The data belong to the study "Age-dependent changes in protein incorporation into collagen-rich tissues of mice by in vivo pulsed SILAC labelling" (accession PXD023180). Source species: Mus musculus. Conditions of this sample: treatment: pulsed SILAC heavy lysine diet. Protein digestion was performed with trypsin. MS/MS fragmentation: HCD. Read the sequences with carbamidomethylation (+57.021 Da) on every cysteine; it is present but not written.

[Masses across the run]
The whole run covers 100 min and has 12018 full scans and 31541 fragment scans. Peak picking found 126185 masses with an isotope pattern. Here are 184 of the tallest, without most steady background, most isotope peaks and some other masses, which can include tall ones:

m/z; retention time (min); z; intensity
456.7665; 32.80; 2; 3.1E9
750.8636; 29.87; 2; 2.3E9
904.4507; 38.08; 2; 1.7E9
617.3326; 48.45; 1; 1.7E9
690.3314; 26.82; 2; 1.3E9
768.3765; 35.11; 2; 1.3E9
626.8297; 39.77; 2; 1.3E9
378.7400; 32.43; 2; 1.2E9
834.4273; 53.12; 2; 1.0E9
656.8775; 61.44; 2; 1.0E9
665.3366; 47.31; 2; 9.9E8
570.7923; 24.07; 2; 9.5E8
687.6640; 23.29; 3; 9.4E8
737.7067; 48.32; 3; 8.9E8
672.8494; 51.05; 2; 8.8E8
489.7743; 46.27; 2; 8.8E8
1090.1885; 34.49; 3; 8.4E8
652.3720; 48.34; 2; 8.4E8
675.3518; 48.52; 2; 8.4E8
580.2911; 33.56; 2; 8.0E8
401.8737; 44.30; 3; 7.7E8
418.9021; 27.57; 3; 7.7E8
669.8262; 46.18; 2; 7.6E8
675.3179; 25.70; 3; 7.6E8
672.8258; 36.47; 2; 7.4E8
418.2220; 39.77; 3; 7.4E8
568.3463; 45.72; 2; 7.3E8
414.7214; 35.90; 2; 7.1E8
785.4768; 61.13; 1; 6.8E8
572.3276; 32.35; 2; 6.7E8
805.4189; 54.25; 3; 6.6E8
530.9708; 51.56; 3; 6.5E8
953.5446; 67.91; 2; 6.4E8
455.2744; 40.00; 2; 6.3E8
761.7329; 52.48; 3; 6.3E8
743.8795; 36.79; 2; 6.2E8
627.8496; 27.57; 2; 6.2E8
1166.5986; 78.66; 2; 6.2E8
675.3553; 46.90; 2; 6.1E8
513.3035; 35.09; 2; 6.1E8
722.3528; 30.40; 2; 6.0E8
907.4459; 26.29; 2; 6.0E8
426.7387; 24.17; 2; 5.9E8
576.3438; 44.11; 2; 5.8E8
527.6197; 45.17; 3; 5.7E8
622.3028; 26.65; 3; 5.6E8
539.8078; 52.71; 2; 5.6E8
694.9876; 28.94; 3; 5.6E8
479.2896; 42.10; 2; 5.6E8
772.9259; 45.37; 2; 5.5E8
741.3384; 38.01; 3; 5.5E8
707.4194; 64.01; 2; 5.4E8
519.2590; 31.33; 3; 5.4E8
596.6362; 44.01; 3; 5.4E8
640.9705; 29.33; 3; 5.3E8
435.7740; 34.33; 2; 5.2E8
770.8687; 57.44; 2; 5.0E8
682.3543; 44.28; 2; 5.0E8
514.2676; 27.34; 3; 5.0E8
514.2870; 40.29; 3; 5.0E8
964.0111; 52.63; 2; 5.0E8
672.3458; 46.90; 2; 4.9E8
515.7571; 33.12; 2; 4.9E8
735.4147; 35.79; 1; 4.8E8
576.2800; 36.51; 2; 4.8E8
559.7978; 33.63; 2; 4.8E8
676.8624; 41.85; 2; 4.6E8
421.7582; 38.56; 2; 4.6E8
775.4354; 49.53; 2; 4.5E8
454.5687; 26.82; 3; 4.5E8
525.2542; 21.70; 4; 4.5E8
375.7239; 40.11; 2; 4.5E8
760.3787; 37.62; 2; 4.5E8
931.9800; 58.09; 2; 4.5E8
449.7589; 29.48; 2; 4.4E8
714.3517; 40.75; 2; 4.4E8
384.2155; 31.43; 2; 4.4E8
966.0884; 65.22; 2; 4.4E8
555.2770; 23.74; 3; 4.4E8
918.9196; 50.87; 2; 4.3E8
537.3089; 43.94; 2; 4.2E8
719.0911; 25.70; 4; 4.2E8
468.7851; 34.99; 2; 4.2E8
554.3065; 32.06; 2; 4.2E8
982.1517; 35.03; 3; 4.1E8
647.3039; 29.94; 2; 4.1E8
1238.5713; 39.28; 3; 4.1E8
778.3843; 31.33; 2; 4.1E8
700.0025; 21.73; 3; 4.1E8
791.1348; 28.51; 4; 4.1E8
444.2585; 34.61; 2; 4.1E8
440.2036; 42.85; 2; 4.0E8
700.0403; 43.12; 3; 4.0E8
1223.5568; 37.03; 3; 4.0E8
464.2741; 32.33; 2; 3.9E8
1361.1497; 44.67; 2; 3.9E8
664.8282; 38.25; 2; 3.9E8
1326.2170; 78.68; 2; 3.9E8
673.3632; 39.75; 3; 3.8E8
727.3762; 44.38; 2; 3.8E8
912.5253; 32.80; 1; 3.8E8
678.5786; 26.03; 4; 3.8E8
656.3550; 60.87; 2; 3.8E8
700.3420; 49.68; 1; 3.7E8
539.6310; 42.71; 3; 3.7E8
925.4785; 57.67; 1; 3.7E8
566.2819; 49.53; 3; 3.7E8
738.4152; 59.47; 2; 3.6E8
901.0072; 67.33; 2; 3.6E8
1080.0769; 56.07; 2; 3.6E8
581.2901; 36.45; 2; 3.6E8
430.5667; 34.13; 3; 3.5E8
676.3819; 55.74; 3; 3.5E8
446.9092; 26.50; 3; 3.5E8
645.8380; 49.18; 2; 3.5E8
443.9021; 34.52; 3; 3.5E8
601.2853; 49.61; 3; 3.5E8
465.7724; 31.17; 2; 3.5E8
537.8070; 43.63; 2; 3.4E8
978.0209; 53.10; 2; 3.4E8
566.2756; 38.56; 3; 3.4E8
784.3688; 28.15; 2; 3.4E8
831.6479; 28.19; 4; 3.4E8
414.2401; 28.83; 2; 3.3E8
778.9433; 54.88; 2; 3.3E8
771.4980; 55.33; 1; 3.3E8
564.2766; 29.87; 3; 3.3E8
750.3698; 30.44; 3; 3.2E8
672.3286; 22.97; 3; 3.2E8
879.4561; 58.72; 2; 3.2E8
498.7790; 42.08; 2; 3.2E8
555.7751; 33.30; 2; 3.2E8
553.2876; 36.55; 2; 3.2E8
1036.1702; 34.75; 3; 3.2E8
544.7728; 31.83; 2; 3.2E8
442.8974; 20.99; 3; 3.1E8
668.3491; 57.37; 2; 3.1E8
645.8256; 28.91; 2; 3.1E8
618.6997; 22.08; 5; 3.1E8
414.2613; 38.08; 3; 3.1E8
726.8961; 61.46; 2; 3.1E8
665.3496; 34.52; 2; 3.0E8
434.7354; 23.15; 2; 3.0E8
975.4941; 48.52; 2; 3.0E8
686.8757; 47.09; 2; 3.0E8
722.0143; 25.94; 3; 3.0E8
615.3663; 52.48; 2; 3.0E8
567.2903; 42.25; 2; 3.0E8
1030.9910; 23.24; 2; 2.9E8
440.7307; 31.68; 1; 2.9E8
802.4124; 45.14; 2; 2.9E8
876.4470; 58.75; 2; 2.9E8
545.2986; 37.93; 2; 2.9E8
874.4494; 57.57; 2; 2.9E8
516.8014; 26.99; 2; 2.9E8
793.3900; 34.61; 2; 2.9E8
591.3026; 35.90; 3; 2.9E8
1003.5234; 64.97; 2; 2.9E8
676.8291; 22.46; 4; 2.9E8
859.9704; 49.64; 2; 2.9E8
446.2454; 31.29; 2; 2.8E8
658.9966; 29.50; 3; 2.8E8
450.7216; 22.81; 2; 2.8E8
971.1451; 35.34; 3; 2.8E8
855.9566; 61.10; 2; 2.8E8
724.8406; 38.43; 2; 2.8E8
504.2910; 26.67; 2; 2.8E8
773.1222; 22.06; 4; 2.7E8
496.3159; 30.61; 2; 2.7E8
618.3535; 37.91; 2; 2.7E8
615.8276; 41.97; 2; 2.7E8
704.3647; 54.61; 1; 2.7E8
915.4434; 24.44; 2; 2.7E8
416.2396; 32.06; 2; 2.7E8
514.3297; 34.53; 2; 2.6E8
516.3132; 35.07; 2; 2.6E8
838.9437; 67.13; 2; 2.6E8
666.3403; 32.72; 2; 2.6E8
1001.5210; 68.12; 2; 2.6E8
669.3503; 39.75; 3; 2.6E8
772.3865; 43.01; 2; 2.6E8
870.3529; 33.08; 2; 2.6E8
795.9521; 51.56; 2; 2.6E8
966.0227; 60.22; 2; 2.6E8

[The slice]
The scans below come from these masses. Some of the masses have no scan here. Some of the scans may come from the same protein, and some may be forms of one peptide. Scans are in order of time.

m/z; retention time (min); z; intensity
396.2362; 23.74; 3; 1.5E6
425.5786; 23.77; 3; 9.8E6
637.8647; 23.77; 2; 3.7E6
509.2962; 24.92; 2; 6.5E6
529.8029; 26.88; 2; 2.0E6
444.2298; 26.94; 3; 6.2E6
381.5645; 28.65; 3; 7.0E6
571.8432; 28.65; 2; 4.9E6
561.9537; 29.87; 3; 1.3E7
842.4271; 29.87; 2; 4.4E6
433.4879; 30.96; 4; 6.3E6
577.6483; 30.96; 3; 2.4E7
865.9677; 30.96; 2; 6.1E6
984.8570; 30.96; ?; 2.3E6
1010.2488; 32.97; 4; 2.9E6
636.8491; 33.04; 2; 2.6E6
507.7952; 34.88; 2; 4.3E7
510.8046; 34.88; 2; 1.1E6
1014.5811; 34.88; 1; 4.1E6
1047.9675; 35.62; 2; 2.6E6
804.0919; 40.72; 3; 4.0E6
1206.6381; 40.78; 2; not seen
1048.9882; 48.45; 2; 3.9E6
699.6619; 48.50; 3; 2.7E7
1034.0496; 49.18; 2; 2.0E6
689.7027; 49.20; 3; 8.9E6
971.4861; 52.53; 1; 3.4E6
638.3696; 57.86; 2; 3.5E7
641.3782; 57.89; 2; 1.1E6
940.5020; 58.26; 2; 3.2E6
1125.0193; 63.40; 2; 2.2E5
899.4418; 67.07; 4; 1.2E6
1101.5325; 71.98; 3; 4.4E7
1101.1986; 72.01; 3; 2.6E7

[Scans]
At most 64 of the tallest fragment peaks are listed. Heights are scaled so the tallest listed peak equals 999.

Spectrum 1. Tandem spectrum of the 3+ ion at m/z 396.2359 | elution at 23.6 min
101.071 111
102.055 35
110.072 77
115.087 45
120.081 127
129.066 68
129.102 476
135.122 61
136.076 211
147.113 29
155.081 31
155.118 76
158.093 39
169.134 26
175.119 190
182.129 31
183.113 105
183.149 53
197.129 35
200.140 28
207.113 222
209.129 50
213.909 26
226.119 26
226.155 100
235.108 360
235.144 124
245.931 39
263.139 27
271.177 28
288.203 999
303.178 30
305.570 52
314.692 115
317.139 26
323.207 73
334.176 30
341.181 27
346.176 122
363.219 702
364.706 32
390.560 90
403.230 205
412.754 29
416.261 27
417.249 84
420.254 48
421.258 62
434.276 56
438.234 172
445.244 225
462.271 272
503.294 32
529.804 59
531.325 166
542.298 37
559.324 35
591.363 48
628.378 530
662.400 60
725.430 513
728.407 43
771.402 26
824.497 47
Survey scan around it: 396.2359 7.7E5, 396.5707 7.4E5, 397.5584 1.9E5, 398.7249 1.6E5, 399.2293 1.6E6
Peaks accounted for:
m/z 175.119: y1
m/z 288.203: y2
m/z 403.230: y3
m/z 531.325: y4
m/z 628.378: y5
m/z 314.692: y5^2
m/z 725.430: y6
m/z 363.219: y6^2
m/z 824.497: y7
m/z 412.754: y7^2
m/z 529.804: y9^2
m/z 200.140: b2
m/z 462.271: b4
m/z 559.324: b5
m/z 158.093: y1-17
m/z 271.177: y2-17
m/z 182.129: b2-18
m/z 183.113: b2-17
m/z 346.176: b3-17
m/z 445.244: b4-17
m/z 542.298: b5-17
m/z 434.276: a4
m/z 390.560: prec-17^3
m/z 169.134: int(VP-28)
m/z 197.129: int(VP)
m/z 207.113: int(AY-28)
m/z 226.155: int(PK)
m/z 235.108: int(AY)
m/z 235.144: int(YV-28)
m/z 263.139: int(YV)
m/z 323.207: int(PPK)
m/z 334.176: int(AYV)
m/z 341.181: int(PKD)
m/z 438.234: int(PPKD)
m/z 136.076: Imm-Y
Proposed peptide: KAYVPPKDLR
Posterior probability: 99%
Alternatives: none in contention

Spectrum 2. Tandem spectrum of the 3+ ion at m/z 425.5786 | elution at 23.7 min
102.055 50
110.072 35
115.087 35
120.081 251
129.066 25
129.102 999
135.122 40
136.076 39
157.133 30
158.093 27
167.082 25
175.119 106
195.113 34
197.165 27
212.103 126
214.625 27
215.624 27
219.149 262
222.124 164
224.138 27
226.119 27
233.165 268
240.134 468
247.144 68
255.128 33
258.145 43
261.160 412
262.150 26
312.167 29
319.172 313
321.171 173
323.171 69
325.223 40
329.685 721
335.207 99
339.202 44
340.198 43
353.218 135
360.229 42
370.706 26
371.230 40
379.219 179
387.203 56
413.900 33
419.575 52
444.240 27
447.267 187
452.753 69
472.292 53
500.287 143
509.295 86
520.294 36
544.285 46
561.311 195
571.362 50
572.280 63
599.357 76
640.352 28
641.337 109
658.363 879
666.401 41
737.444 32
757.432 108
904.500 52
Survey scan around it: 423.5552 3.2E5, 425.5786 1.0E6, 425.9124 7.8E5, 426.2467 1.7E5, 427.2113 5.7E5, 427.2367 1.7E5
Peaks accounted for:
m/z 175.119: y1
m/z 262.150: y2
m/z 319.172: y3
m/z 447.267: y4
m/z 224.138: y4^2
m/z 561.311: y5
m/z 658.363: y6
m/z 329.685: y6^2
m/z 757.432: y7
m/z 379.219: y7^2
m/z 904.500: y8
m/z 452.753: y8^2
m/z 509.295: y9^2
m/z 258.145: b2
m/z 371.230: b3
m/z 158.093: y1-17
m/z 215.624: y4-17^2
m/z 544.285: y5-17
m/z 640.352: y6-18
m/z 641.337: y6-17
m/z 321.171: y6-17^2
m/z 370.706: y7-17^2
m/z 444.240: y8-17^2
m/z 240.134: b2-18
m/z 353.218: b3-18
m/z 500.287: b4-18
m/z 599.357: b5-18
m/z 102.055: a1
m/z 419.575: prec-18^3
m/z 212.103: int(PN)
m/z 219.149: int(FV-28)
m/z 233.165: int(IF-28)
m/z 247.144: int(FV)
m/z 261.160: int(IF)
m/z 340.198: int(PNK)
m/z 360.229: int(IFV)
m/z 387.203: int(NKGS)
m/z 120.081: Imm-F
Proposed peptide: EKIFVPNKGSR
Posterior probability: 99%
Alternatives: none in contention

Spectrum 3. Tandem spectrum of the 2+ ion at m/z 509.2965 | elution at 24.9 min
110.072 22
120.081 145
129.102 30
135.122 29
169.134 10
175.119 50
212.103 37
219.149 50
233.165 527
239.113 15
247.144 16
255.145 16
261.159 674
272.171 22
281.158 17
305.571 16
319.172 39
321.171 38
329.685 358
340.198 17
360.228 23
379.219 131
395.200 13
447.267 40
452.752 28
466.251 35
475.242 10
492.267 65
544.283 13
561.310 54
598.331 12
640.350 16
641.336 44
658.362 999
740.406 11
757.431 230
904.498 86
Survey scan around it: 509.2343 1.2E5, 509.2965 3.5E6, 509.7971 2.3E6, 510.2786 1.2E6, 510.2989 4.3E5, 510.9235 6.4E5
Relative to scan 2, this peptide measures about 257.14 Da lighter. Recurring here: that scan's y4, y5, y6, y6^2, y7, y7^2, y8 and y8^2.
Peaks accounted for:
m/z 175.119: y1
m/z 319.172: y3
m/z 447.267: y4
m/z 561.310: y5
m/z 281.158: y5^2
m/z 658.362: y6
m/z 329.685: y6^2
m/z 757.431: y7
m/z 379.219: y7^2
m/z 904.498: y8
m/z 452.752: y8^2
m/z 261.159: b2
m/z 360.228: b3
m/z 544.283: y5-17
m/z 640.350: y6-18
m/z 641.336: y6-17
m/z 321.171: y6-17^2
m/z 740.406: y7-17
m/z 233.165: a2
m/z 212.103: int(PN)
m/z 219.149: int(FV-28)
m/z 247.144: int(FV)
m/z 340.198: int(PNK)
m/z 120.081: Imm-F
Proposed peptide: IFVPNKGSR
Posterior probability: 99%
Alternatives: none in contention

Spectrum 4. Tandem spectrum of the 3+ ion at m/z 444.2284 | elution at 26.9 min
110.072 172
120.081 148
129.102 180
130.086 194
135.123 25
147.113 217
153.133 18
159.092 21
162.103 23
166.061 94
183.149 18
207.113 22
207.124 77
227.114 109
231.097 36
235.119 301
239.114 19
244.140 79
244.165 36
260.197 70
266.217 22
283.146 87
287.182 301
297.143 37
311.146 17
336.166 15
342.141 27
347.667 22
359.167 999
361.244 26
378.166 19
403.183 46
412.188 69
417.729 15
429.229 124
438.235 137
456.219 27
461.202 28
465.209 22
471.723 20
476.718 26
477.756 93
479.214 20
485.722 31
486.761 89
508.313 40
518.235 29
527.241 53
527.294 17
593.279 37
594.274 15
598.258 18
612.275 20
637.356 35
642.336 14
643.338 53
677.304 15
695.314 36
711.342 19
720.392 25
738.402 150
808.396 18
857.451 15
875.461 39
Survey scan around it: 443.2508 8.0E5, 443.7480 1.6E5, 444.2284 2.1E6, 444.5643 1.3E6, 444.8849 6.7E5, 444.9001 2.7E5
Peaks accounted for:
m/z 147.113: y1
m/z 260.197: y2
m/z 361.244: y3
m/z 508.313: y4
m/z 637.356: y5
m/z 738.402: y6
m/z 875.461: y7
m/z 438.235: y7^2
m/z 486.761: y8^2
m/z 244.140: b2
m/z 359.167: b3
m/z 456.219: b4
m/z 593.279: b5
m/z 297.143: b5^2
m/z 347.667: b6^2
m/z 412.188: b7^2
m/z 485.722: b8^2
m/z 129.102: y1-18
m/z 130.086: y1-17
m/z 720.392: y6-18
m/z 857.451: y7-18
m/z 429.229: y7-18^2
m/z 477.756: y8-18^2
m/z 227.114: b2-17
m/z 342.141: b3-17
m/z 677.304: b6-17
m/z 403.183: b7-18^2
m/z 476.718: b8-18^2
m/z 527.241: b9-18^2
m/z 207.124: int(PH-28)
m/z 231.097: int(TE)
m/z 235.119: int(PH)
m/z 239.114: int(HT)
m/z 336.166: int(PHT)
m/z 378.166: int(TEF)
m/z 465.209: int(PHTE)
m/z 479.214: int(TEFT)
m/z 612.275: int(PHTEF)
m/z 110.072: Imm-H
m/z 120.081: Imm-F
m/z 594.274: b5 13C
Proposed peptide: SRDPHTEFTLK
Posterior probability: 99%
Alternatives: none in contention

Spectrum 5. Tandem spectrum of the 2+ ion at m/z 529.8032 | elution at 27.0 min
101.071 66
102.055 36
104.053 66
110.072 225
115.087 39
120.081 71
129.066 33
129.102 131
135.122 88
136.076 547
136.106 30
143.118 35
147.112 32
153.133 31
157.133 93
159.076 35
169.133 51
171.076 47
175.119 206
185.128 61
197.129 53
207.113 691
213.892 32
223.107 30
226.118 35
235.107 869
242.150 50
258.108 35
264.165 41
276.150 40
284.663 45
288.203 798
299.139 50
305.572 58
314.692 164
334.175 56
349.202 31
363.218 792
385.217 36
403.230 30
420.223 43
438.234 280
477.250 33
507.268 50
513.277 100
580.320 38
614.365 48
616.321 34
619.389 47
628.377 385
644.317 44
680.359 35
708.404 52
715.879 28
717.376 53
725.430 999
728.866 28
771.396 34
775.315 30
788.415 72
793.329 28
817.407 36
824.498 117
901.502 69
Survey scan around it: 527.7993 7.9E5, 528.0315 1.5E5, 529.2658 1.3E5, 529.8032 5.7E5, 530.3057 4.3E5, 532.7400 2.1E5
Against scan 1, the neutral mass is about 128.09 Da lighter. Shared peaks include scan 1's y1, y2, y3, y5, y5^2, y6, y6^2 and y7. Shifted by that mass: scan 1's b4 to 334.175 (b3 here).
Peaks accounted for:
m/z 175.119: y1
m/z 288.203: y2
m/z 403.230: y3
m/z 628.377: y5
m/z 314.692: y5^2
m/z 725.430: y6
m/z 363.218: y6^2
m/z 824.498: y7
m/z 235.107: b2
m/z 334.175: b3
m/z 771.396: b7
m/z 385.217: y3-18
m/z 708.404: y6-17
m/z 207.113: a2
m/z 169.133: int(VP-28)
m/z 197.129: int(VP)
m/z 438.234: int(PPKD)
m/z 136.076: Imm-Y
Proposed peptide: AYVPPKDLR
Posterior probability: 99%
Alternatives: none in contention

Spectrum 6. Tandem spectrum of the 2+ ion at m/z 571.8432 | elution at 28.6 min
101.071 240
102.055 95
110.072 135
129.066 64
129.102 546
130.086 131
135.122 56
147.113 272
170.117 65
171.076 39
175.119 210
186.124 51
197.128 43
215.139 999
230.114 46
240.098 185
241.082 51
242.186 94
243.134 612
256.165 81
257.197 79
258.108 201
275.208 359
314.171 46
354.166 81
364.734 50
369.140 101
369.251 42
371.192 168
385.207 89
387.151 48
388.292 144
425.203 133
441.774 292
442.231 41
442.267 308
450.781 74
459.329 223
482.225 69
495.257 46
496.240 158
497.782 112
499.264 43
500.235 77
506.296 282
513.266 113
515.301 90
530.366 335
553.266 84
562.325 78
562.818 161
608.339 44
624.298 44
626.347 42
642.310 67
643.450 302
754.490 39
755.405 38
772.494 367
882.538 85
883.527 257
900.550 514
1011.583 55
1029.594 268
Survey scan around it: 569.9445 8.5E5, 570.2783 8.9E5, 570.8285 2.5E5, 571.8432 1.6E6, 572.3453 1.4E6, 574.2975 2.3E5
Peaks accounted for:
m/z 147.113: y1
m/z 275.208: y2
m/z 388.292: y3
m/z 459.329: y4
m/z 530.366: y5
m/z 643.450: y6
m/z 772.494: y7
m/z 900.550: y8
m/z 450.781: y8^2
m/z 1029.594: y9
m/z 515.301: y9^2
m/z 243.134: b2
m/z 371.192: b3
m/z 500.235: b4
m/z 129.102: y1-18
m/z 130.086: y1-17
m/z 257.197: y2-18
m/z 882.538: y8-18
m/z 883.527: y8-17
m/z 441.774: y8-18^2
m/z 442.267: y8-17^2
m/z 1011.583: y9-18
m/z 506.296: y9-18^2
m/z 354.166: b3-17
m/z 482.225: b4-18
m/z 215.139: a2
m/z 230.114: int(EQ-28)
m/z 240.098: int(EQ-18)
m/z 242.186: int(IK)
m/z 256.165: int(LAA)
m/z 258.108: int(EQ)
m/z 314.171: int(ELA)
m/z 369.140: int(EQE-18)
m/z 369.251: int(LAAI)
m/z 385.207: int(ELAA)
m/z 387.151: int(EQE)
m/z 442.231: int(QELA)
m/z 101.071: Imm-Q
m/z 102.055: Imm-E
Proposed peptide: IEQELAAIKK
Posterior probability: 99%
Alternatives: none in contention

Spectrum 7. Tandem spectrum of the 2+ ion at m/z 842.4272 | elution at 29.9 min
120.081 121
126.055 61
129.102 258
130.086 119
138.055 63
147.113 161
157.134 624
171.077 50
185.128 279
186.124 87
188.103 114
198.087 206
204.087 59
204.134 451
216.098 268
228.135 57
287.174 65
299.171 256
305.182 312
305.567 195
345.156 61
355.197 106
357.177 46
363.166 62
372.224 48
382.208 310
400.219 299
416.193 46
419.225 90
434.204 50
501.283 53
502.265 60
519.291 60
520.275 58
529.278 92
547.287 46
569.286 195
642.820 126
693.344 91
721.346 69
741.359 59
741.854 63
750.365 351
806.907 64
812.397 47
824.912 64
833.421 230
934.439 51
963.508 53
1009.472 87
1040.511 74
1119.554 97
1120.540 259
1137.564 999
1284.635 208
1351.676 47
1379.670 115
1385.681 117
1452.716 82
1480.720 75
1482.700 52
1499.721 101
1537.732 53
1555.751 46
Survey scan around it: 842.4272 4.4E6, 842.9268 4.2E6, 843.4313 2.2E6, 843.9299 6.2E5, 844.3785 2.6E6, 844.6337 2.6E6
Peaks accounted for:
m/z 147.113: y1
m/z 204.134: y2
m/z 305.182: y3
m/z 419.225: y4
m/z 520.275: y5
m/z 721.346: y8
m/z 1040.511: y10
m/z 1137.564: y11
m/z 569.286: y11^2
m/z 1284.635: y12
m/z 642.820: y12^2
m/z 1385.681: y13
m/z 693.344: y13^2
m/z 1499.721: y14
m/z 750.365: y14^2
m/z 806.907: y15^2
m/z 185.128: b2
m/z 299.171: b3
m/z 400.219: b4
m/z 547.287: b5
m/z 963.508: b8
m/z 1379.670: b13
m/z 1480.720: b14
m/z 1537.732: b15
m/z 129.102: y1-18
m/z 130.086: y1-17
m/z 186.124: y2-18
m/z 287.174: y3-18
m/z 502.265: y5-18
m/z 1119.554: y11-18
m/z 1120.540: y11-17
m/z 1482.700: y14-17
m/z 741.359: y14-18^2
m/z 741.854: y14-17^2
m/z 382.208: b4-18
m/z 529.278: b5-18
m/z 157.134: a2
m/z 372.224: a4
m/z 519.291: a5
m/z 1351.676: a13
m/z 1452.716: a14
m/z 833.421: prec-18^2
m/z 188.103: int(NT-28)
m/z 198.087: int(NT-18)
m/z 216.098: int(NT)
m/z 228.135: int(IN)
m/z 345.156: int(NTF-18)
m/z 363.166: int(NTF)
m/z 120.081: Imm-F
Proposed peptide: AINTFPYRGGSTNTGK
Posterior probability: 99%
Alternatives: none in contention

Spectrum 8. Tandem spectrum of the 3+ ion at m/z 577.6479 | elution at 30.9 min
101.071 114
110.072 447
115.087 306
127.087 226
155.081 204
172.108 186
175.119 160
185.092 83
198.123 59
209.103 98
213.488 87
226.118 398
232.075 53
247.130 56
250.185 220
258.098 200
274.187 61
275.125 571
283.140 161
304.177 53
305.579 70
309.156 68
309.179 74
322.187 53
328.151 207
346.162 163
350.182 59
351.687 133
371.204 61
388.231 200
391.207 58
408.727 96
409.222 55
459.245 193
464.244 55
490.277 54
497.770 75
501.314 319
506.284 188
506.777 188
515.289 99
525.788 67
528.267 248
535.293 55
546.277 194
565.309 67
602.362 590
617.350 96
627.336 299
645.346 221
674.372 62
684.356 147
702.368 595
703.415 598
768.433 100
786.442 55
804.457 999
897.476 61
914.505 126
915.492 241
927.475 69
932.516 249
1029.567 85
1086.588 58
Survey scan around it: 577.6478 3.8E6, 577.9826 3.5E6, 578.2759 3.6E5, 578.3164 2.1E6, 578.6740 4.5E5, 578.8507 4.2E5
Peaks accounted for:
m/z 175.119: y1
m/z 274.187: y2
m/z 388.231: y3
m/z 501.314: y4
m/z 602.362: y5
m/z 703.415: y6
m/z 804.457: y7
m/z 932.516: y8
m/z 1029.567: y9
m/z 515.289: y9^2
m/z 1086.588: y10
m/z 275.125: b2
m/z 346.162: b3
m/z 459.245: b4
m/z 546.277: b5
m/z 645.346: b6
m/z 702.368: b7
m/z 351.687: b7^2
m/z 927.475: b9
m/z 464.244: b9^2
m/z 371.204: y3-17
m/z 786.442: y7-18
m/z 914.505: y8-18
m/z 915.492: y8-17
m/z 506.284: y9-18^2
m/z 506.777: y9-17^2
m/z 328.151: b3-18
m/z 528.267: b5-18
m/z 627.336: b6-18
m/z 684.356: b7-18
m/z 391.207: b8-18^2
m/z 247.130: a2
m/z 617.350: a6
m/z 674.372: a7
m/z 127.087: int(GP-28)
m/z 155.081: int(GP)
m/z 198.123: int(PQ-28)
m/z 209.103: int(HA)
m/z 226.118: int(PQ)
m/z 283.140: int(GPQ)
m/z 322.187: int(HAL)
m/z 409.222: int(HALS)
m/z 101.071: Imm-Q
m/z 110.072: Imm-H
Proposed peptide: HHALSVGPQTTTLNVR
Posterior probability: 99%
Alternatives: none in contention

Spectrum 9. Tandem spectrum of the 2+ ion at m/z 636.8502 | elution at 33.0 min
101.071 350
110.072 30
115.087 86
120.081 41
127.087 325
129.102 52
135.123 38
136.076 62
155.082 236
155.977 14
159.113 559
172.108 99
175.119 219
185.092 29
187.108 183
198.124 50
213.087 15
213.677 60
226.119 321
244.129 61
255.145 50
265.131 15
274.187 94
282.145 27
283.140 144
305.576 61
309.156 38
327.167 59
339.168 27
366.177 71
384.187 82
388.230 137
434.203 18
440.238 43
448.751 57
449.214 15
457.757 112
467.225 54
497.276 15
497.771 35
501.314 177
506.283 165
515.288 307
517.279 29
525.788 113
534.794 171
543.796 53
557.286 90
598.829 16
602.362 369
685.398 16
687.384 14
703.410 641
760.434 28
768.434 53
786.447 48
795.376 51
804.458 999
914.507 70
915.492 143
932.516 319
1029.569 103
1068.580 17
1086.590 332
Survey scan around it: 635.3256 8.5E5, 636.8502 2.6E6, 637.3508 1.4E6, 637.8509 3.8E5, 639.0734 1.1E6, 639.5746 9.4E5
Against scan 8, this peptide measures about 458.24 Da lighter. Shared peaks include scan 8's y4, y5, y6, y7, y8, y9, y9^2 and y10. Shifted by that mass: that scan's b6 to 187.108 (b2 here), b7 to 244.129 (b3 here).
Peaks accounted for:
m/z 175.119: y1
m/z 274.187: y2
m/z 388.230: y3
m/z 501.314: y4
m/z 602.362: y5
m/z 703.410: y6
m/z 804.458: y7
m/z 932.516: y8
m/z 1029.569: y9
m/z 515.288: y9^2
m/z 1086.590: y10
m/z 543.796: y10^2
m/z 187.108: b2
m/z 244.129: b3
m/z 685.398: y6-18
m/z 786.447: y7-18
m/z 914.507: y8-18
m/z 915.492: y8-17
m/z 457.757: y8-18^2
m/z 506.283: y9-18^2
m/z 1068.580: y10-18
m/z 534.794: y10-18^2
m/z 226.119: b3-18
m/z 159.113: a2
m/z 127.087: int(GP-28)
m/z 155.082: int(GP)
m/z 283.140: int(GPQ)
m/z 309.156: int(PQT-18)
m/z 327.167: int(PQT)
m/z 384.187: int(GPQT)
m/z 101.071: Imm-Q
Proposed peptide: SVGPQTTTLNVR
Posterior probability: 99%
Alternatives: none in contention

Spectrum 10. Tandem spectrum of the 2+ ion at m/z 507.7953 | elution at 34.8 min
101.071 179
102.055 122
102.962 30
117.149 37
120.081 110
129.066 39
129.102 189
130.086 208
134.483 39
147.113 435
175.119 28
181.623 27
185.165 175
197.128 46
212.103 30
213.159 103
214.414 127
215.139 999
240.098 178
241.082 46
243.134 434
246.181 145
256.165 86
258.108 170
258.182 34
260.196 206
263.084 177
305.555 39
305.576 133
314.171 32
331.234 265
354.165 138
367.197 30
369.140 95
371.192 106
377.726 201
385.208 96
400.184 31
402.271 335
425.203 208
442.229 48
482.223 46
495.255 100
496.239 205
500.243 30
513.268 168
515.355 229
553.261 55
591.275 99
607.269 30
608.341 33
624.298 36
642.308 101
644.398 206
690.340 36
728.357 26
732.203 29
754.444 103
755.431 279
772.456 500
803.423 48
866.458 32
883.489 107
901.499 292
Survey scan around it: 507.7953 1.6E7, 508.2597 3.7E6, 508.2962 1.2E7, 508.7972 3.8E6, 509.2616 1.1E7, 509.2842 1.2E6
Against scan 6, the neutral mass is about 128.10 Da lighter. The peaks in common include that scan's b2, b3 and y1. Shifted by that mass: that scan's y3 to 260.196 (y2 here), y4 to 331.234 (y3 here), y5 to 402.271 (y4 here), y6 to 515.355 (y5 here), y7 to 644.398 (y6 here).
Peaks accounted for:
m/z 147.113: y1
m/z 260.196: y2
m/z 331.234: y3
m/z 402.271: y4
m/z 515.355: y5
m/z 258.182: y5^2
m/z 644.398: y6
m/z 772.456: y7
m/z 901.499: y8
m/z 243.134: b2
m/z 371.192: b3
m/z 129.102: y1-18
m/z 130.086: y1-17
m/z 754.444: y7-18
m/z 755.431: y7-17
m/z 377.726: y7-18^2
m/z 883.489: y8-18
m/z 354.165: b3-17
m/z 482.223: b4-18
m/z 215.139: a2
m/z 240.098: int(EQ-18)
m/z 256.165: int(LAA)
m/z 258.108: int(EQ)
m/z 314.171: int(ELA)
m/z 385.208: int(ELAA)
m/z 442.229: int(QELA)
m/z 500.243: int(EQEL)
m/z 101.071: Imm-Q
m/z 102.055: Imm-E
Proposed peptide: IEQELAAIK
Posterior probability: 99%
Alternatives: none in contention

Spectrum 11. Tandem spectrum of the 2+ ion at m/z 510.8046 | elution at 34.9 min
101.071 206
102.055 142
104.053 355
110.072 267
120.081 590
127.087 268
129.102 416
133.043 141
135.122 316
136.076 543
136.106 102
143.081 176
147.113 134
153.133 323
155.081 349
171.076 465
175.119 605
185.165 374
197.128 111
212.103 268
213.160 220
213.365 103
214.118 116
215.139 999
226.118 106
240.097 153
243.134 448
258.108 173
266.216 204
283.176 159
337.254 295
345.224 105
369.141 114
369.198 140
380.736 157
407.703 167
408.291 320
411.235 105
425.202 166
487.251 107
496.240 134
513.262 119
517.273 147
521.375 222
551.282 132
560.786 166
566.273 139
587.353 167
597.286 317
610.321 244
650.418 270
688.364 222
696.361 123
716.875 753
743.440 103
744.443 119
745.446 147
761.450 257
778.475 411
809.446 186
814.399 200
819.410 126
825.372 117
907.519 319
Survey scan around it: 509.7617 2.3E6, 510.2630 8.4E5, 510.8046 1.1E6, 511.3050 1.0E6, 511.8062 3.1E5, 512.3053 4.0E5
Compared with scan 10, the neutral mass is about 6.02 Da heavier. The peaks in common include that scan's b2. Moved by the same mass: that scan's y1 to 153.133, y2 to 266.216, y3 to 337.254, y4 to 408.291, y5 to 521.375.
Peaks accounted for:
m/z 153.133: y1
m/z 266.216: y2
m/z 337.254: y3
m/z 408.291: y4
m/z 521.375: y5
m/z 650.418: y6
m/z 778.475: y7
m/z 907.519: y8
m/z 243.134: b2
m/z 135.122: y1-18
m/z 136.106: y1-17
m/z 761.450: y7-17
m/z 380.736: y7-18^2
m/z 215.139: a2
m/z 101.071: Imm-Q
m/z 102.055: Imm-E
Proposed peptide: IEQELAAIK(+6.02)
Posterior probability: 99%
Alternatives: none in contention

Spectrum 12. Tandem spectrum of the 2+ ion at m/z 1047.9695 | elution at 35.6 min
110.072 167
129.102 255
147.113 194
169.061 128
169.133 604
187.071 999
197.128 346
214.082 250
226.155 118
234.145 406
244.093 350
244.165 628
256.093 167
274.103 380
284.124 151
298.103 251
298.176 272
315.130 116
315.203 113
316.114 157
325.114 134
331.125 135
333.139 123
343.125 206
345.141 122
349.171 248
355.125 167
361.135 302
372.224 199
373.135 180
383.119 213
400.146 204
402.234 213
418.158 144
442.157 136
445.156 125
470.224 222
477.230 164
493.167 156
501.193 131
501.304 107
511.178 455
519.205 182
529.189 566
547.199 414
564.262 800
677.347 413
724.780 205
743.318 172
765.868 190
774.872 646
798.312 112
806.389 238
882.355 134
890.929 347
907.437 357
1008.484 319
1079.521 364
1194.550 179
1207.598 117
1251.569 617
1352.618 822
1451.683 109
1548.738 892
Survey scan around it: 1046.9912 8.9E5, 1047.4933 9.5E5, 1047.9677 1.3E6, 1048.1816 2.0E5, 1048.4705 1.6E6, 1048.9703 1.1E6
Peaks accounted for:
m/z 147.113: y1
m/z 234.145: y2
m/z 349.171: y3
m/z 477.230: y4
m/z 564.262: y5
m/z 677.347: y6
m/z 806.389: y7
m/z 907.437: y8
m/z 1008.484: y9
m/z 1079.521: y10
m/z 1194.550: y11
m/z 1251.569: y12
m/z 1352.618: y13
m/z 1451.683: y14
m/z 1548.738: y15
m/z 774.872: y15^2
m/z 361.135: b4
m/z 418.158: b5
m/z 547.199: b6
m/z 743.318: b8
m/z 129.102: y1-18
m/z 765.868: y15-18^2
m/z 214.082: b3-18
m/z 343.125: b4-18
m/z 400.146: b5-18
m/z 529.189: b6-18
m/z 333.139: a4
m/z 519.205: a6
m/z 169.061: int(GE-18)
m/z 169.133: int(PV-28)
m/z 187.071: int(GE)
m/z 197.128: int(PV)
m/z 244.093: int(QD)
m/z 256.093: int(SGE-18)
m/z 274.103: int(SGE)
m/z 284.124: int(GEP)
m/z 298.103: int(EGE-18)
m/z 298.176: int(PVT)
m/z 316.114: int(EGE)
m/z 331.125: int(SQD)
m/z 345.141: int(TGDA)
m/z 373.135: int(GEGE)
m/z 470.224: int(PVTGD)
Proposed peptide: SSGEGEPVTGDATTELSQDSK
Posterior probability: 99%
Alternatives: none in contention

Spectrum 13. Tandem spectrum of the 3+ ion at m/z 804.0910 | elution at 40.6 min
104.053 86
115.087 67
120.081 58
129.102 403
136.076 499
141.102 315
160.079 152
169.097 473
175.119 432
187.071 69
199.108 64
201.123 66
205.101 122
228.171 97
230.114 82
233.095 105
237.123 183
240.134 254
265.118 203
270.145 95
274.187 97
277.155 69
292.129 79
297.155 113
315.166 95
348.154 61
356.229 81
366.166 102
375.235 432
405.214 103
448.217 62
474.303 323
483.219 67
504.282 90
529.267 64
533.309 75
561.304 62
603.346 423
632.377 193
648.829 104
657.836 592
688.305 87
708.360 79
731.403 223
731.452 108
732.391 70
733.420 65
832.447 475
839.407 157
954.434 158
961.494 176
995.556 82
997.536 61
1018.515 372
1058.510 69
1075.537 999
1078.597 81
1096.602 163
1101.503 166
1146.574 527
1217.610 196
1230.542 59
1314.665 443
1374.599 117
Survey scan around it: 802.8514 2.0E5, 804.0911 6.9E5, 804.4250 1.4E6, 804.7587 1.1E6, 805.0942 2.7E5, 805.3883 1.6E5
Peaks accounted for:
m/z 175.119: y1
m/z 274.187: y2
m/z 375.235: y3
m/z 474.303: y4
m/z 603.346: y5
m/z 731.403: y6
m/z 832.447: y7
m/z 961.494: y8
m/z 1018.515: y9
m/z 1075.537: y10
m/z 1146.574: y11
m/z 1217.610: y12
m/z 1314.665: y13
m/z 657.836: y13^2
m/z 708.360: y14^2
m/z 228.171: b2
m/z 356.229: b3
m/z 632.377: b5
m/z 731.452: b6
m/z 995.556: b8
m/z 1096.602: b9
m/z 1058.510: y10-17
m/z 529.267: y10-18^2
m/z 648.829: y13-18^2
m/z 1078.597: b9-18
m/z 141.102: int(PA-28)
m/z 169.097: int(PA)
m/z 187.071: int(GE)
m/z 199.108: int(TP)
m/z 201.123: int(VT)
m/z 230.114: int(TQ)
m/z 237.123: int(TY-28)
m/z 240.134: int(PAA)
m/z 265.118: int(TY)
m/z 270.145: int(TPA)
m/z 277.155: int(YL)
m/z 292.129: int(QY)
m/z 297.155: int(PAAG)
m/z 348.154: int(TYT-18)
m/z 366.166: int(TYT)
m/z 405.214: int(QYL)
m/z 483.219: int(PAAGGE)
m/z 504.282: int(QYLV)
m/z 533.309: int(KQYL)
m/z 136.076: Imm-Y
Proposed peptide: VKQYLVTYTPAAGGETQEVTVR
Posterior probability: 99%
Alternatives: none in contention

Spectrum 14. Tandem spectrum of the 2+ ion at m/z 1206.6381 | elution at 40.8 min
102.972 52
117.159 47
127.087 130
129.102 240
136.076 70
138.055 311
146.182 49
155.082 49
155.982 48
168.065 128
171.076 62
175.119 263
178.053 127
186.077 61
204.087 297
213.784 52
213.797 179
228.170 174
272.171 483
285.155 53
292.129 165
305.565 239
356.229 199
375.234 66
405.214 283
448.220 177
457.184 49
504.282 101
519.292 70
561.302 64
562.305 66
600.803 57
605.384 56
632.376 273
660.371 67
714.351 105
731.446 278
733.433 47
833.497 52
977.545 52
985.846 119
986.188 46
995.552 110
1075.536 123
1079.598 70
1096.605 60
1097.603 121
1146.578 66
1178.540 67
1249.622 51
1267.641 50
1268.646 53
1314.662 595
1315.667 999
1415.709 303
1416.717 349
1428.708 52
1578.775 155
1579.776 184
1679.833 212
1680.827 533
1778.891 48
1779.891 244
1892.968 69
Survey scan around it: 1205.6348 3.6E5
Peaks accounted for:
m/z 175.119: y1
m/z 375.234: y3
m/z 1075.536: y10
m/z 1146.578: y11
m/z 1314.662: y13
m/z 1415.709: y14
m/z 1778.891: y17
m/z 228.170: b2
m/z 356.229: b3
m/z 519.292: b4
m/z 632.376: b5
m/z 731.446: b6
m/z 995.552: b8
m/z 1096.605: b9
m/z 977.545: b8-18
m/z 405.214: int(QYL)
m/z 504.282: int(QYLV)
m/z 136.076: Imm-Y
m/z 1097.603: b9 13C
m/z 1315.667: y13 13C
m/z 1416.717: y14 13C
m/z 1779.891: y17 13C
Proposed peptide: VKQYLVTYTPAAGGETQEVTVR as its M+2 isotope
Posterior probability: 99%
Alternatives: none in contention

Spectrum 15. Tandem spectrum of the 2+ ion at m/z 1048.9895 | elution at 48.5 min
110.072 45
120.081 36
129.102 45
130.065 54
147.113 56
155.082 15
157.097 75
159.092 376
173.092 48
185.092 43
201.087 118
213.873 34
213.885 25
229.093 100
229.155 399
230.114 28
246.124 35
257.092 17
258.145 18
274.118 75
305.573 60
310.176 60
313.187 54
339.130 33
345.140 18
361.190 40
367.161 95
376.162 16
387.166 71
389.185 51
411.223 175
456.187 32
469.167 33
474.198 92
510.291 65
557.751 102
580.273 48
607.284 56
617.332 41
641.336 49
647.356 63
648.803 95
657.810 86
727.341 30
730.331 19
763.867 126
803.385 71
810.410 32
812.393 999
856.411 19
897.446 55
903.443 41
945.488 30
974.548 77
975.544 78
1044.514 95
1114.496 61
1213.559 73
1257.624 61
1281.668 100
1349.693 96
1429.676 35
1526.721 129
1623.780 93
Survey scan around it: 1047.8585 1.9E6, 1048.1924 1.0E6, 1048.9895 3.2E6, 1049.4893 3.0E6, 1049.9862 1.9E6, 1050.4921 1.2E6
Peaks accounted for:
m/z 147.113: y1
m/z 310.176: y2
m/z 411.223: y3
m/z 510.291: y4
m/z 647.356: y5
m/z 810.410: y6
m/z 897.446: y7
m/z 1044.514: y8
m/z 1257.624: y10
m/z 1429.676: y12
m/z 1526.721: y13
m/z 763.867: y13^2
m/z 1623.780: y14
m/z 812.393: y14^2
m/z 201.087: b2
m/z 387.166: b3
m/z 474.198: b4
m/z 129.102: y1-18
m/z 803.385: y14-18^2
m/z 456.187: b4-18
m/z 173.092: a2
m/z 155.082: int(PG)
m/z 157.097: int(SP-28)
m/z 185.092: int(SP)
m/z 246.124: int(WS-28)
m/z 274.118: int(WS)
m/z 361.190: int(NVF)
m/z 367.161: int(PPGD)
m/z 580.273: int(PPGDNV)
m/z 110.072: Imm-H
m/z 120.081: Imm-F
m/z 159.092: Imm-W
Proposed peptide: AEWSPPGDNVFSYHVTYK
Posterior probability: 99%
Alternatives: none in contention

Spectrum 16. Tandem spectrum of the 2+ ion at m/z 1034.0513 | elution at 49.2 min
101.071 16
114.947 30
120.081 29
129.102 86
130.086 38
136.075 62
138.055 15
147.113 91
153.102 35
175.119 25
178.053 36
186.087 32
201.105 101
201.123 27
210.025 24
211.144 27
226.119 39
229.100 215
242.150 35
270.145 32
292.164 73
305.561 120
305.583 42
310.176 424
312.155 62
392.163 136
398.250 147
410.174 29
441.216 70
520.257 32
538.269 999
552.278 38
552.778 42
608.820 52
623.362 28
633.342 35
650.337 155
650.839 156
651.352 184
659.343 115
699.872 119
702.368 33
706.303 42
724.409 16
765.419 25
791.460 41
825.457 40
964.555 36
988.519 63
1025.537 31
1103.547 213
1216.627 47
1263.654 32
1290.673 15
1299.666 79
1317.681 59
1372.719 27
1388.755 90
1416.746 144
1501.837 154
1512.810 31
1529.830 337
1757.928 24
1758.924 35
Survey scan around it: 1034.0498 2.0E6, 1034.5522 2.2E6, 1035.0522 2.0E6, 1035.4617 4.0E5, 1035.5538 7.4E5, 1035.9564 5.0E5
Peaks accounted for:
m/z 147.113: y1
m/z 310.176: y2
m/z 441.216: y3
m/z 538.269: y4
m/z 651.352: y5
m/z 964.555: y8
m/z 398.250: b3
m/z 623.362: b5
m/z 724.409: b6
m/z 825.457: b7
m/z 988.519: b8
m/z 1103.547: b9
m/z 552.278: b9^2
m/z 1216.627: b10
m/z 608.820: b10^2
m/z 1317.681: b11
m/z 659.343: b11^2
m/z 1416.746: b12
m/z 1529.830: b13
m/z 765.419: b13^2
m/z 1757.928: b15
m/z 129.102: y1-18
m/z 130.086: y1-17
m/z 292.164: y2-18
m/z 520.257: y4-18
m/z 1299.666: b11-18
m/z 650.337: b11-18^2
m/z 699.872: b12-18^2
m/z 1512.810: b13-17
m/z 1388.755: a12
m/z 1501.837: a13
m/z 1025.537: prec-17^2
m/z 201.105: int(PM-28)
m/z 201.123: int(TV)
m/z 211.144: int(LP)
m/z 226.119: int(QP)
m/z 229.100: int(PM)
m/z 242.150: int(LQ)
m/z 392.163: int(PMY)
m/z 706.303: int(PQTTYD)
m/z 101.071: Imm-Q
m/z 136.075: Imm-Y
m/z 552.778: b9^2 13C
m/z 650.839: b11-18^2 13C
m/z 1758.924: b15 13C
Proposed peptide: RLQPQTTYDITVLPMYK
Posterior probability: 99%
Alternatives: none in contention

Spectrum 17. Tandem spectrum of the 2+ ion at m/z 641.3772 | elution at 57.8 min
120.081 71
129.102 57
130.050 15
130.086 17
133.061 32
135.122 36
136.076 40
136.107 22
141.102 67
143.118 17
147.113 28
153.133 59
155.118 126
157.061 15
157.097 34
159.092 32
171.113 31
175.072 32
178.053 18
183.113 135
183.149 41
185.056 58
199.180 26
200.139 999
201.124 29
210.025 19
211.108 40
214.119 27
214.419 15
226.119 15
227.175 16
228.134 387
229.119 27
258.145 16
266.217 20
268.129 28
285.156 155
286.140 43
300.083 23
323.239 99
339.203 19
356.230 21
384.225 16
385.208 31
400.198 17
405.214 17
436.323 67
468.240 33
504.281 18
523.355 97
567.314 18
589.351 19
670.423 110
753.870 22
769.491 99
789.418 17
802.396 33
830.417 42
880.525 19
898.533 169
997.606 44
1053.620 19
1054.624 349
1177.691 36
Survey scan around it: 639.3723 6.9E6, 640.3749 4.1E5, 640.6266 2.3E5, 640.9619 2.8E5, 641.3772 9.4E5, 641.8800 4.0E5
Peaks accounted for:
m/z 153.133: y1
m/z 266.217: y2
m/z 323.239: y3
m/z 436.323: y4
m/z 523.355: y5
m/z 670.423: y6
m/z 769.491: y7
m/z 898.533: y8
m/z 997.606: y9
m/z 1054.624: y10
m/z 228.134: b2
m/z 285.156: b3
m/z 384.225: b4
m/z 135.122: y1-18
m/z 136.107: y1-17
m/z 880.525: y8-18
m/z 211.108: b2-17
m/z 268.129: b3-17
m/z 200.139: a2
m/z 356.230: a4
m/z 129.102: int(GV-28)
m/z 143.118: int(IG-28)
m/z 157.097: int(GV)
m/z 171.113: int(IG)
m/z 183.113: int(SL-18)
m/z 201.124: int(SL)
m/z 229.119: int(VE)
m/z 258.145: int(SLG)
m/z 286.140: int(GVE)
m/z 385.208: int(GVEV)
m/z 405.214: int(FSLG)
m/z 120.081: Imm-F
Proposed peptide: NIGVEVFSLGIK(+6.02)
Posterior probability: 99%
Alternatives: none in contention

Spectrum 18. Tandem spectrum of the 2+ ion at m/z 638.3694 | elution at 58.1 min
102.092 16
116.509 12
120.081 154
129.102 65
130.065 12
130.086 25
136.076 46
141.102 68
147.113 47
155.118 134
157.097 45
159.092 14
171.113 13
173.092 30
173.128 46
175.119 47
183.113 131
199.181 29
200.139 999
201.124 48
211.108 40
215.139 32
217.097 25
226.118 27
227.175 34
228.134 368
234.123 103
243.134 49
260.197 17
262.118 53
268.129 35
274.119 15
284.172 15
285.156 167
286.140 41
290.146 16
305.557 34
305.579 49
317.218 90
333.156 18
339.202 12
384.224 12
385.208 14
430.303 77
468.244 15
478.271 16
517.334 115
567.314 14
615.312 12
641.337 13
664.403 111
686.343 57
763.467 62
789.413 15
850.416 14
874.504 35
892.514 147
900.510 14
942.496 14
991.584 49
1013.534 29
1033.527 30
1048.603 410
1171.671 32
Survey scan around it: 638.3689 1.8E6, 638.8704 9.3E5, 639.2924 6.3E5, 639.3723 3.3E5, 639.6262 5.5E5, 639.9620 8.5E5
Relative to scan 17, the neutral mass is about 6.02 Da lighter. Shared peaks include scan 17's b2, b3 and b4. Shifted by that mass: that scan's y1 to 147.113, y2 to 260.197, y3 to 317.218, y4 to 430.303, y5 to 517.334.
Peaks accounted for:
m/z 147.113: y1
m/z 260.197: y2
m/z 317.218: y3
m/z 430.303: y4
m/z 517.334: y5
m/z 664.403: y6
m/z 763.467: y7
m/z 892.514: y8
m/z 991.584: y9
m/z 1048.603: y10
m/z 228.134: b2
m/z 285.156: b3
m/z 384.224: b4
m/z 129.102: y1-18
m/z 130.086: y1-17
m/z 874.504: y8-18
m/z 211.108: b2-17
m/z 268.129: b3-17
m/z 942.496: b9-17
m/z 200.139: a2
m/z 157.097: int(GV)
m/z 171.113: int(IG)
m/z 173.128: int(SL-28)
m/z 183.113: int(SL-18)
m/z 201.124: int(SL)
m/z 286.140: int(GVE)
m/z 385.208: int(GVEV)
m/z 120.081: Imm-F
Proposed peptide: NIGVEVFSLGIK
Posterior probability: 99%
Alternatives: none in contention
Likely interfering peptide: NFATSLYSMIK (2+), giving b2 262.118, b3 333.156, y4 478.271, y5 641.337, y9 1013.534

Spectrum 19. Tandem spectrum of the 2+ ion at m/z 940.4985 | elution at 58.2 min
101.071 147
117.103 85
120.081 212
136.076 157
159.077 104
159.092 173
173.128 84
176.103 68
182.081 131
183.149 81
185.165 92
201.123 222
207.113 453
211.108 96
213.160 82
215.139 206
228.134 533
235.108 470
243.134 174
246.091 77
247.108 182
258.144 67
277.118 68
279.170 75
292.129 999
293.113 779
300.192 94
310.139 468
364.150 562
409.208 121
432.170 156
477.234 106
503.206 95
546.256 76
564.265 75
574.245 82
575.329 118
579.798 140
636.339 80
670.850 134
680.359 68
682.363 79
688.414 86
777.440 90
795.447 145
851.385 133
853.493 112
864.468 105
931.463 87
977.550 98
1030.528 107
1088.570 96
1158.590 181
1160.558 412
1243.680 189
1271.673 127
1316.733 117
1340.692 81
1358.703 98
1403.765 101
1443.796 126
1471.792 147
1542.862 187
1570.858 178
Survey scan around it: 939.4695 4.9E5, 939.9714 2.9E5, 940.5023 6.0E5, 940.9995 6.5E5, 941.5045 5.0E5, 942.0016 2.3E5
Peaks accounted for:
m/z 182.081: y1
m/z 310.139: y2
m/z 409.208: y3
m/z 1316.733: y11
m/z 1403.765: y12
m/z 235.108: b2
m/z 364.150: b3
m/z 477.234: b4
m/z 564.265: b5
m/z 931.463: b8
m/z 1030.528: b9
m/z 1158.590: b10
m/z 579.798: b10^2
m/z 1271.673: b11
m/z 636.339: b11^2
m/z 1358.703: b12
m/z 1471.792: b13
m/z 1570.858: b14
m/z 292.129: y2-18
m/z 293.113: y2-17
m/z 546.256: b5-18
m/z 1340.692: b12-18
m/z 670.850: b12-18^2
m/z 207.113: a2
m/z 1243.680: a11
m/z 1443.796: a13
m/z 1542.862: a14
m/z 173.128: int(IS-28)
m/z 185.165: int(LV-28)
m/z 201.123: int(IS)
m/z 213.160: int(LV)
m/z 215.139: int(EI-28)
m/z 228.134: int(VQ)
m/z 243.134: int(EI)
m/z 277.118: int(FE)
m/z 300.192: int(SLV)
m/z 101.071: Imm-Q
m/z 120.081: Imm-F
m/z 136.076: Imm-Y
Proposed peptide: SFEISPNRVQISLVQY
Posterior probability: 99%
Alternatives: none in contention

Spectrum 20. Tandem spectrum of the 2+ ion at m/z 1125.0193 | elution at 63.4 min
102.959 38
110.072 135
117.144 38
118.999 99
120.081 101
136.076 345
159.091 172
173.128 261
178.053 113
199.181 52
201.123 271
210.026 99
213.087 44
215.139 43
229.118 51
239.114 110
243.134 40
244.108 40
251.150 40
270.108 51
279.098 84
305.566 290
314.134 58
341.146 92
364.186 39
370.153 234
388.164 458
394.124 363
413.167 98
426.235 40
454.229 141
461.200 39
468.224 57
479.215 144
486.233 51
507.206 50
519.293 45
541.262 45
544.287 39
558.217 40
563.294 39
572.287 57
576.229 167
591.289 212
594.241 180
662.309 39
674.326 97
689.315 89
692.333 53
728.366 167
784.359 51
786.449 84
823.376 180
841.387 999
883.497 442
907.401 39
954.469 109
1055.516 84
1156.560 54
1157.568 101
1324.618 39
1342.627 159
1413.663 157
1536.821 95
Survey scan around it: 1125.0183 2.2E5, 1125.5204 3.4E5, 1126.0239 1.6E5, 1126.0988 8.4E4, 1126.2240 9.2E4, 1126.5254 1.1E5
Peaks accounted for:
m/z 388.164: y3
m/z 572.287: y5
m/z 841.387: y8
m/z 954.469: y9
m/z 1055.516: y10
m/z 1156.560: y11
m/z 1342.627: y13
m/z 1413.663: y14
m/z 201.123: b2
m/z 364.186: b3
m/z 479.215: b4
m/z 594.241: b5
m/z 907.401: b8
m/z 370.153: y3-18
m/z 823.376: y8-18
m/z 1324.618: y13-18
m/z 461.200: b4-18
m/z 576.229: b5-18
m/z 689.315: b6-18
m/z 173.128: a2
m/z 215.139: int(TL)
m/z 229.118: int(DI)
m/z 239.114: int(HT)
m/z 243.134: int(IE)
m/z 251.150: int(IH)
m/z 270.108: int(PGD)
m/z 279.098: int(YD)
m/z 341.146: int(PGDA)
m/z 394.124: int(YDD)
m/z 454.229: int(PGDAI)
m/z 507.206: int(LYDD)
m/z 591.289: int(PGDAIH)
m/z 110.072: Imm-H
m/z 136.076: Imm-Y
Proposed peptide: SLYDDIEAGETTLPGDAIHTM
Posterior probability: 99%
Alternatives: none in contention

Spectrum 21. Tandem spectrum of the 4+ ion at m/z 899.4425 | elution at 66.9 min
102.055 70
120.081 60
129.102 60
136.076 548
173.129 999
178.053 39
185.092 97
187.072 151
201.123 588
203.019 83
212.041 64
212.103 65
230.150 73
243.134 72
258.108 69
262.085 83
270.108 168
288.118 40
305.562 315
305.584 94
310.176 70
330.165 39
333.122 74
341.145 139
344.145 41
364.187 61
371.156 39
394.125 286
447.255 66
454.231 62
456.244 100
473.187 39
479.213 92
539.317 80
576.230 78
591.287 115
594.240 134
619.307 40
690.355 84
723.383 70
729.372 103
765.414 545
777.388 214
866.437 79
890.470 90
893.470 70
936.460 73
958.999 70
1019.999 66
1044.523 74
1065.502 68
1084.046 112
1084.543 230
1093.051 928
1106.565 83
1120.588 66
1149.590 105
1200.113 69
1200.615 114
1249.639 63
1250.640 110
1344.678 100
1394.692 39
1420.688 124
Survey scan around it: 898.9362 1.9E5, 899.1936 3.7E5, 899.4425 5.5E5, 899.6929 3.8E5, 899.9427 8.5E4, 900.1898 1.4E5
Peaks accounted for:
m/z 310.176: y2
m/z 539.317: y4
m/z 765.414: y6
m/z 893.470: y7
m/z 1120.588: y9
m/z 1249.639: y10
m/z 866.437: y14^2
m/z 1044.523: y18^2
m/z 1093.051: y19^2
m/z 1149.590: y20^2
m/z 1200.113: y21^2
m/z 1250.640: y22^2
m/z 201.123: b2
m/z 364.187: b3
m/z 479.213: b4
m/z 594.240: b5
m/z 129.102: y1-18
m/z 1084.046: y19-18^2
m/z 1084.543: y19-17^2
m/z 576.230: b5-18
m/z 173.129: a2
m/z 187.072: int(GE)
m/z 230.150: int(TK)
m/z 243.134: int(IE)
m/z 258.108: int(EAG)
m/z 270.108: int(PGD)
m/z 288.118: int(GET)
m/z 341.145: int(PGDA)
m/z 344.145: int(DDI)
m/z 394.125: int(YDD)
m/z 454.231: int(PGDAI)
m/z 456.244: int(PETK)
m/z 473.187: int(DDIE)
m/z 591.287: int(PGDAIH)
m/z 619.307: int(PETKY)
m/z 102.055: Imm-E
m/z 136.076: Imm-Y
m/z 1200.615: y21^2 13C
Proposed peptide: SLYDDIEAGETTLPGDAIHTMIENLQPETKYK as its M+2 isotope
Posterior probability: 99%
Alternatives: none in contention

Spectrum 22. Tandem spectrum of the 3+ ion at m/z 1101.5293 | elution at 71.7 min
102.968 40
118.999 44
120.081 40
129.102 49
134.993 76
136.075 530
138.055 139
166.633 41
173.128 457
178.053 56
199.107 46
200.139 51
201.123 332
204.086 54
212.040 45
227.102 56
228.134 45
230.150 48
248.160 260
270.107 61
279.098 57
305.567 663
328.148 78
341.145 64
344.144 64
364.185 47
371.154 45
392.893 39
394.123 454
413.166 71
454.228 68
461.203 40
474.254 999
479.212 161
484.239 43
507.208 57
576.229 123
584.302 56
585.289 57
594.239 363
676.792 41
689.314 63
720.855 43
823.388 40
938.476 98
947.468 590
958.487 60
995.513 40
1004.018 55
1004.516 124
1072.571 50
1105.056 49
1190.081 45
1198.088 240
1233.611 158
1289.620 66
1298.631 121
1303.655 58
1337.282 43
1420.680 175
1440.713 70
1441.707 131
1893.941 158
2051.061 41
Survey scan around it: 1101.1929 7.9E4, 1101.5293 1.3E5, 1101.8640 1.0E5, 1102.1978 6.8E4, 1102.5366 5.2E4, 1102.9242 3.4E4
Peaks accounted for:
m/z 248.160: y2
m/z 474.254: y4
m/z 958.487: y8
m/z 1303.655: y11
m/z 1440.713: y12
m/z 720.855: y12^2
m/z 1893.941: y17
m/z 947.468: y17^2
m/z 1004.018: y18^2
m/z 1105.056: y20^2
m/z 1198.088: y22^2
m/z 1233.611: y23^2
m/z 201.123: b2
m/z 364.185: b3
m/z 479.212: b4
m/z 594.239: b5
m/z 129.102: y1-18
m/z 230.150: y2-18
m/z 584.302: y5-18
m/z 585.289: y5-17
m/z 1289.620: y24-17^2
m/z 461.203: b4-18
m/z 576.229: b5-18
m/z 689.314: b6-18
m/z 173.128: a2
m/z 199.107: int(PE-28)
m/z 200.139: int(NL-28)
m/z 227.102: int(PE)
m/z 228.134: int(NL)
m/z 270.107: int(PGD)
m/z 279.098: int(YD)
m/z 328.148: int(PET)
m/z 341.145: int(PGDA)
m/z 344.144: int(DDI)
m/z 394.123: int(YDD)
m/z 454.228: int(PGDAI)
m/z 507.208: int(LYDD)
m/z 136.075: Imm-Y
m/z 1004.516: y18^2 13C
m/z 1441.707: y12 13C
Proposed peptide: SLYDDIEAGETTLPGDAIHTMIENLQPETK as its M+1 isotope
Posterior probability: 85%
Alternatives: other (15%)

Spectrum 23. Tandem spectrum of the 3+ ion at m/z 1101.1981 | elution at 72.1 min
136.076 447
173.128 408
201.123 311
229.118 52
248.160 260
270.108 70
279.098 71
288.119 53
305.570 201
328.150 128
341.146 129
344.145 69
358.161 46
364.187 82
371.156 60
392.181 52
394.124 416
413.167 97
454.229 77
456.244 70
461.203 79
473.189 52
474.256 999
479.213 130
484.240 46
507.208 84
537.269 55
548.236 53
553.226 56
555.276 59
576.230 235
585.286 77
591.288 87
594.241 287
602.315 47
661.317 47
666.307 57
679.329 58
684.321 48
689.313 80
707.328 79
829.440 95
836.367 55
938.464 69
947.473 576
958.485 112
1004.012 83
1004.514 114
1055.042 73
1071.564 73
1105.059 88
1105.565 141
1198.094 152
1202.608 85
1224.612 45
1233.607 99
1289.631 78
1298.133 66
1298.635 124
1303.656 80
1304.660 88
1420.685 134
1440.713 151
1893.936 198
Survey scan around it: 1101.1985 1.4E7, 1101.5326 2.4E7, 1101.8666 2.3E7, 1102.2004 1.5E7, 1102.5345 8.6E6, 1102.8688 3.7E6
Relative to scan 20, this peptide measures about 1052.55 Da heavier. The peaks in common include that scan's b2, b3, b4 and b5. Moved by the same mass: scan 20's y3 to 1440.713 (y12 here), y8 to 1893.936 (y17 here).
Peaks accounted for:
m/z 248.160: y2
m/z 474.256: y4
m/z 602.315: y5
m/z 829.440: y7
m/z 958.485: y8
m/z 1071.564: y9
m/z 1202.608: y10
m/z 1303.656: y11
m/z 1440.713: y12
m/z 1893.936: y17
m/z 947.473: y17^2
m/z 1004.012: y18^2
m/z 1105.059: y20^2
m/z 1198.094: y22^2
m/z 1233.607: y23^2
m/z 1298.133: y24^2
m/z 201.123: b2
m/z 364.187: b3
m/z 479.213: b4
m/z 594.241: b5
m/z 707.328: b6
m/z 836.367: b7
m/z 456.244: y4-18
m/z 229.118: y4-17^2
m/z 585.286: y5-17
m/z 938.464: y17-18^2
m/z 1224.612: y23-18^2
m/z 1289.631: y24-17^2
m/z 461.203: b4-18
m/z 576.230: b5-18
m/z 689.313: b6-18
m/z 173.128: a2
m/z 679.329: a6
m/z 270.108: int(PGD)
m/z 279.098: int(YD)
m/z 288.119: int(GET)
m/z 328.150: int(PET)
m/z 341.146: int(PGDA)
m/z 344.145: int(DDI)
m/z 358.161: int(DIE)
m/z 392.181: int(LYD)
m/z 394.124: int(YDD)
m/z 454.229: int(PGDAI)
m/z 473.189: int(DDIE)
m/z 507.208: int(LYDD)
m/z 591.288: int(PGDAIH)
m/z 136.076: Imm-Y
m/z 1004.514: y18^2 13C
m/z 1105.565: y20^2 13C
m/z 1298.635: y24^2 13C
m/z 1304.660: y11 13C
Proposed peptide: SLYDDIEAGETTLPGDAIHTMIENLQPETK
Posterior probability: 99%
Alternatives: none in contention

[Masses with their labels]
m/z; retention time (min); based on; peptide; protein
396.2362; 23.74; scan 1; KAYVPPKDLR; Col12a1
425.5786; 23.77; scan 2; EKIFVPNKGSR; Col12a1
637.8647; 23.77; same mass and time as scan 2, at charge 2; EKIFVPNKGSR; Col12a1
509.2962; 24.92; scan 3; IFVPNKGSR; Col12a1
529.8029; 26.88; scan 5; AYVPPKDLR; Col12a1
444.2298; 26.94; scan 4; SRDPHTEFTLK; Col12a1
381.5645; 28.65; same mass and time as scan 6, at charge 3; IEQELAAIKK; Col12a1
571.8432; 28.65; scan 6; IEQELAAIKK; Col12a1
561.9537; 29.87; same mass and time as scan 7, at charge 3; AINTFPYRGGSTNTGK; Col12a1
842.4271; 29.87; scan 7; AINTFPYRGGSTNTGK; Col12a1
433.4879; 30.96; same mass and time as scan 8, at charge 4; HHALSVGPQTTTLNVR; Col12a1
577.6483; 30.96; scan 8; HHALSVGPQTTTLNVR; Col12a1
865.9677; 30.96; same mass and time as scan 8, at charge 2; HHALSVGPQTTTLNVR; Col12a1
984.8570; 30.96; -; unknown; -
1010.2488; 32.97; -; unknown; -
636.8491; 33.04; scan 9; SVGPQTTTLNVR; Col12a1
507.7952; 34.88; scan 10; IEQELAAIK; Col12a1
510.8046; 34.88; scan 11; IEQELAAIK(+6.02); Col12a1
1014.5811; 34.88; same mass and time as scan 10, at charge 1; IEQELAAIK; Col12a1
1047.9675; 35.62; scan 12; SSGEGEPVTGDATTELSQDSK; Col12a1
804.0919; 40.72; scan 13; VKQYLVTYTPAAGGETQEVTVR; Col12a1
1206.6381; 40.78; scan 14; VKQYLVTYTPAAGGETQEVTVR as its M+2 isotope; Col12a1
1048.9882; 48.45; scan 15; AEWSPPGDNVFSYHVTYK; Col12a1
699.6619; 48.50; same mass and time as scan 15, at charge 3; AEWSPPGDNVFSYHVTYK; Col12a1
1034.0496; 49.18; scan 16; RLQPQTTYDITVLPMYK; Col12a1
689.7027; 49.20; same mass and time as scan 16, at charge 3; RLQPQTTYDITVLPMYK; Col12a1
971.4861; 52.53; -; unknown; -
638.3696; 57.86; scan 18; NIGVEVFSLGIK; Col12a1
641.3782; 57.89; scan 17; NIGVEVFSLGIK(+6.02); Col12a1
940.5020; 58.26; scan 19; SFEISPNRVQISLVQY; Col12a1
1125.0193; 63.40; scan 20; SLYDDIEAGETTLPGDAIHTM; Col12a1
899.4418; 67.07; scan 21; SLYDDIEAGETTLPGDAIHTMIENLQPETKYK as its M+2 isotope; Col12a1
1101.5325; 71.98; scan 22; SLYDDIEAGETTLPGDAIHTMIENLQPETK as its M+1 isotope; Col12a1
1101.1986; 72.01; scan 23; SLYDDIEAGETTLPGDAIHTMIENLQPETK; Col12a1

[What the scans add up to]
- Scans 1, 2, 3, 4, 5, 6, 7, 8, 9, 10, 11, 12, 13, 14, 15, 16, 17, 18, 19, 20, 21, 22 and 23: 19 peptides of Collagen alpha-1(XII) chain (Col12a1, Q60847). These scans cover residues 266-277, 377-392, 469-495, 506-521, 528-538, 620-639, 650-667, 841-862, 941-972, 980-1000 and 1054-1070 of its 3120 residues.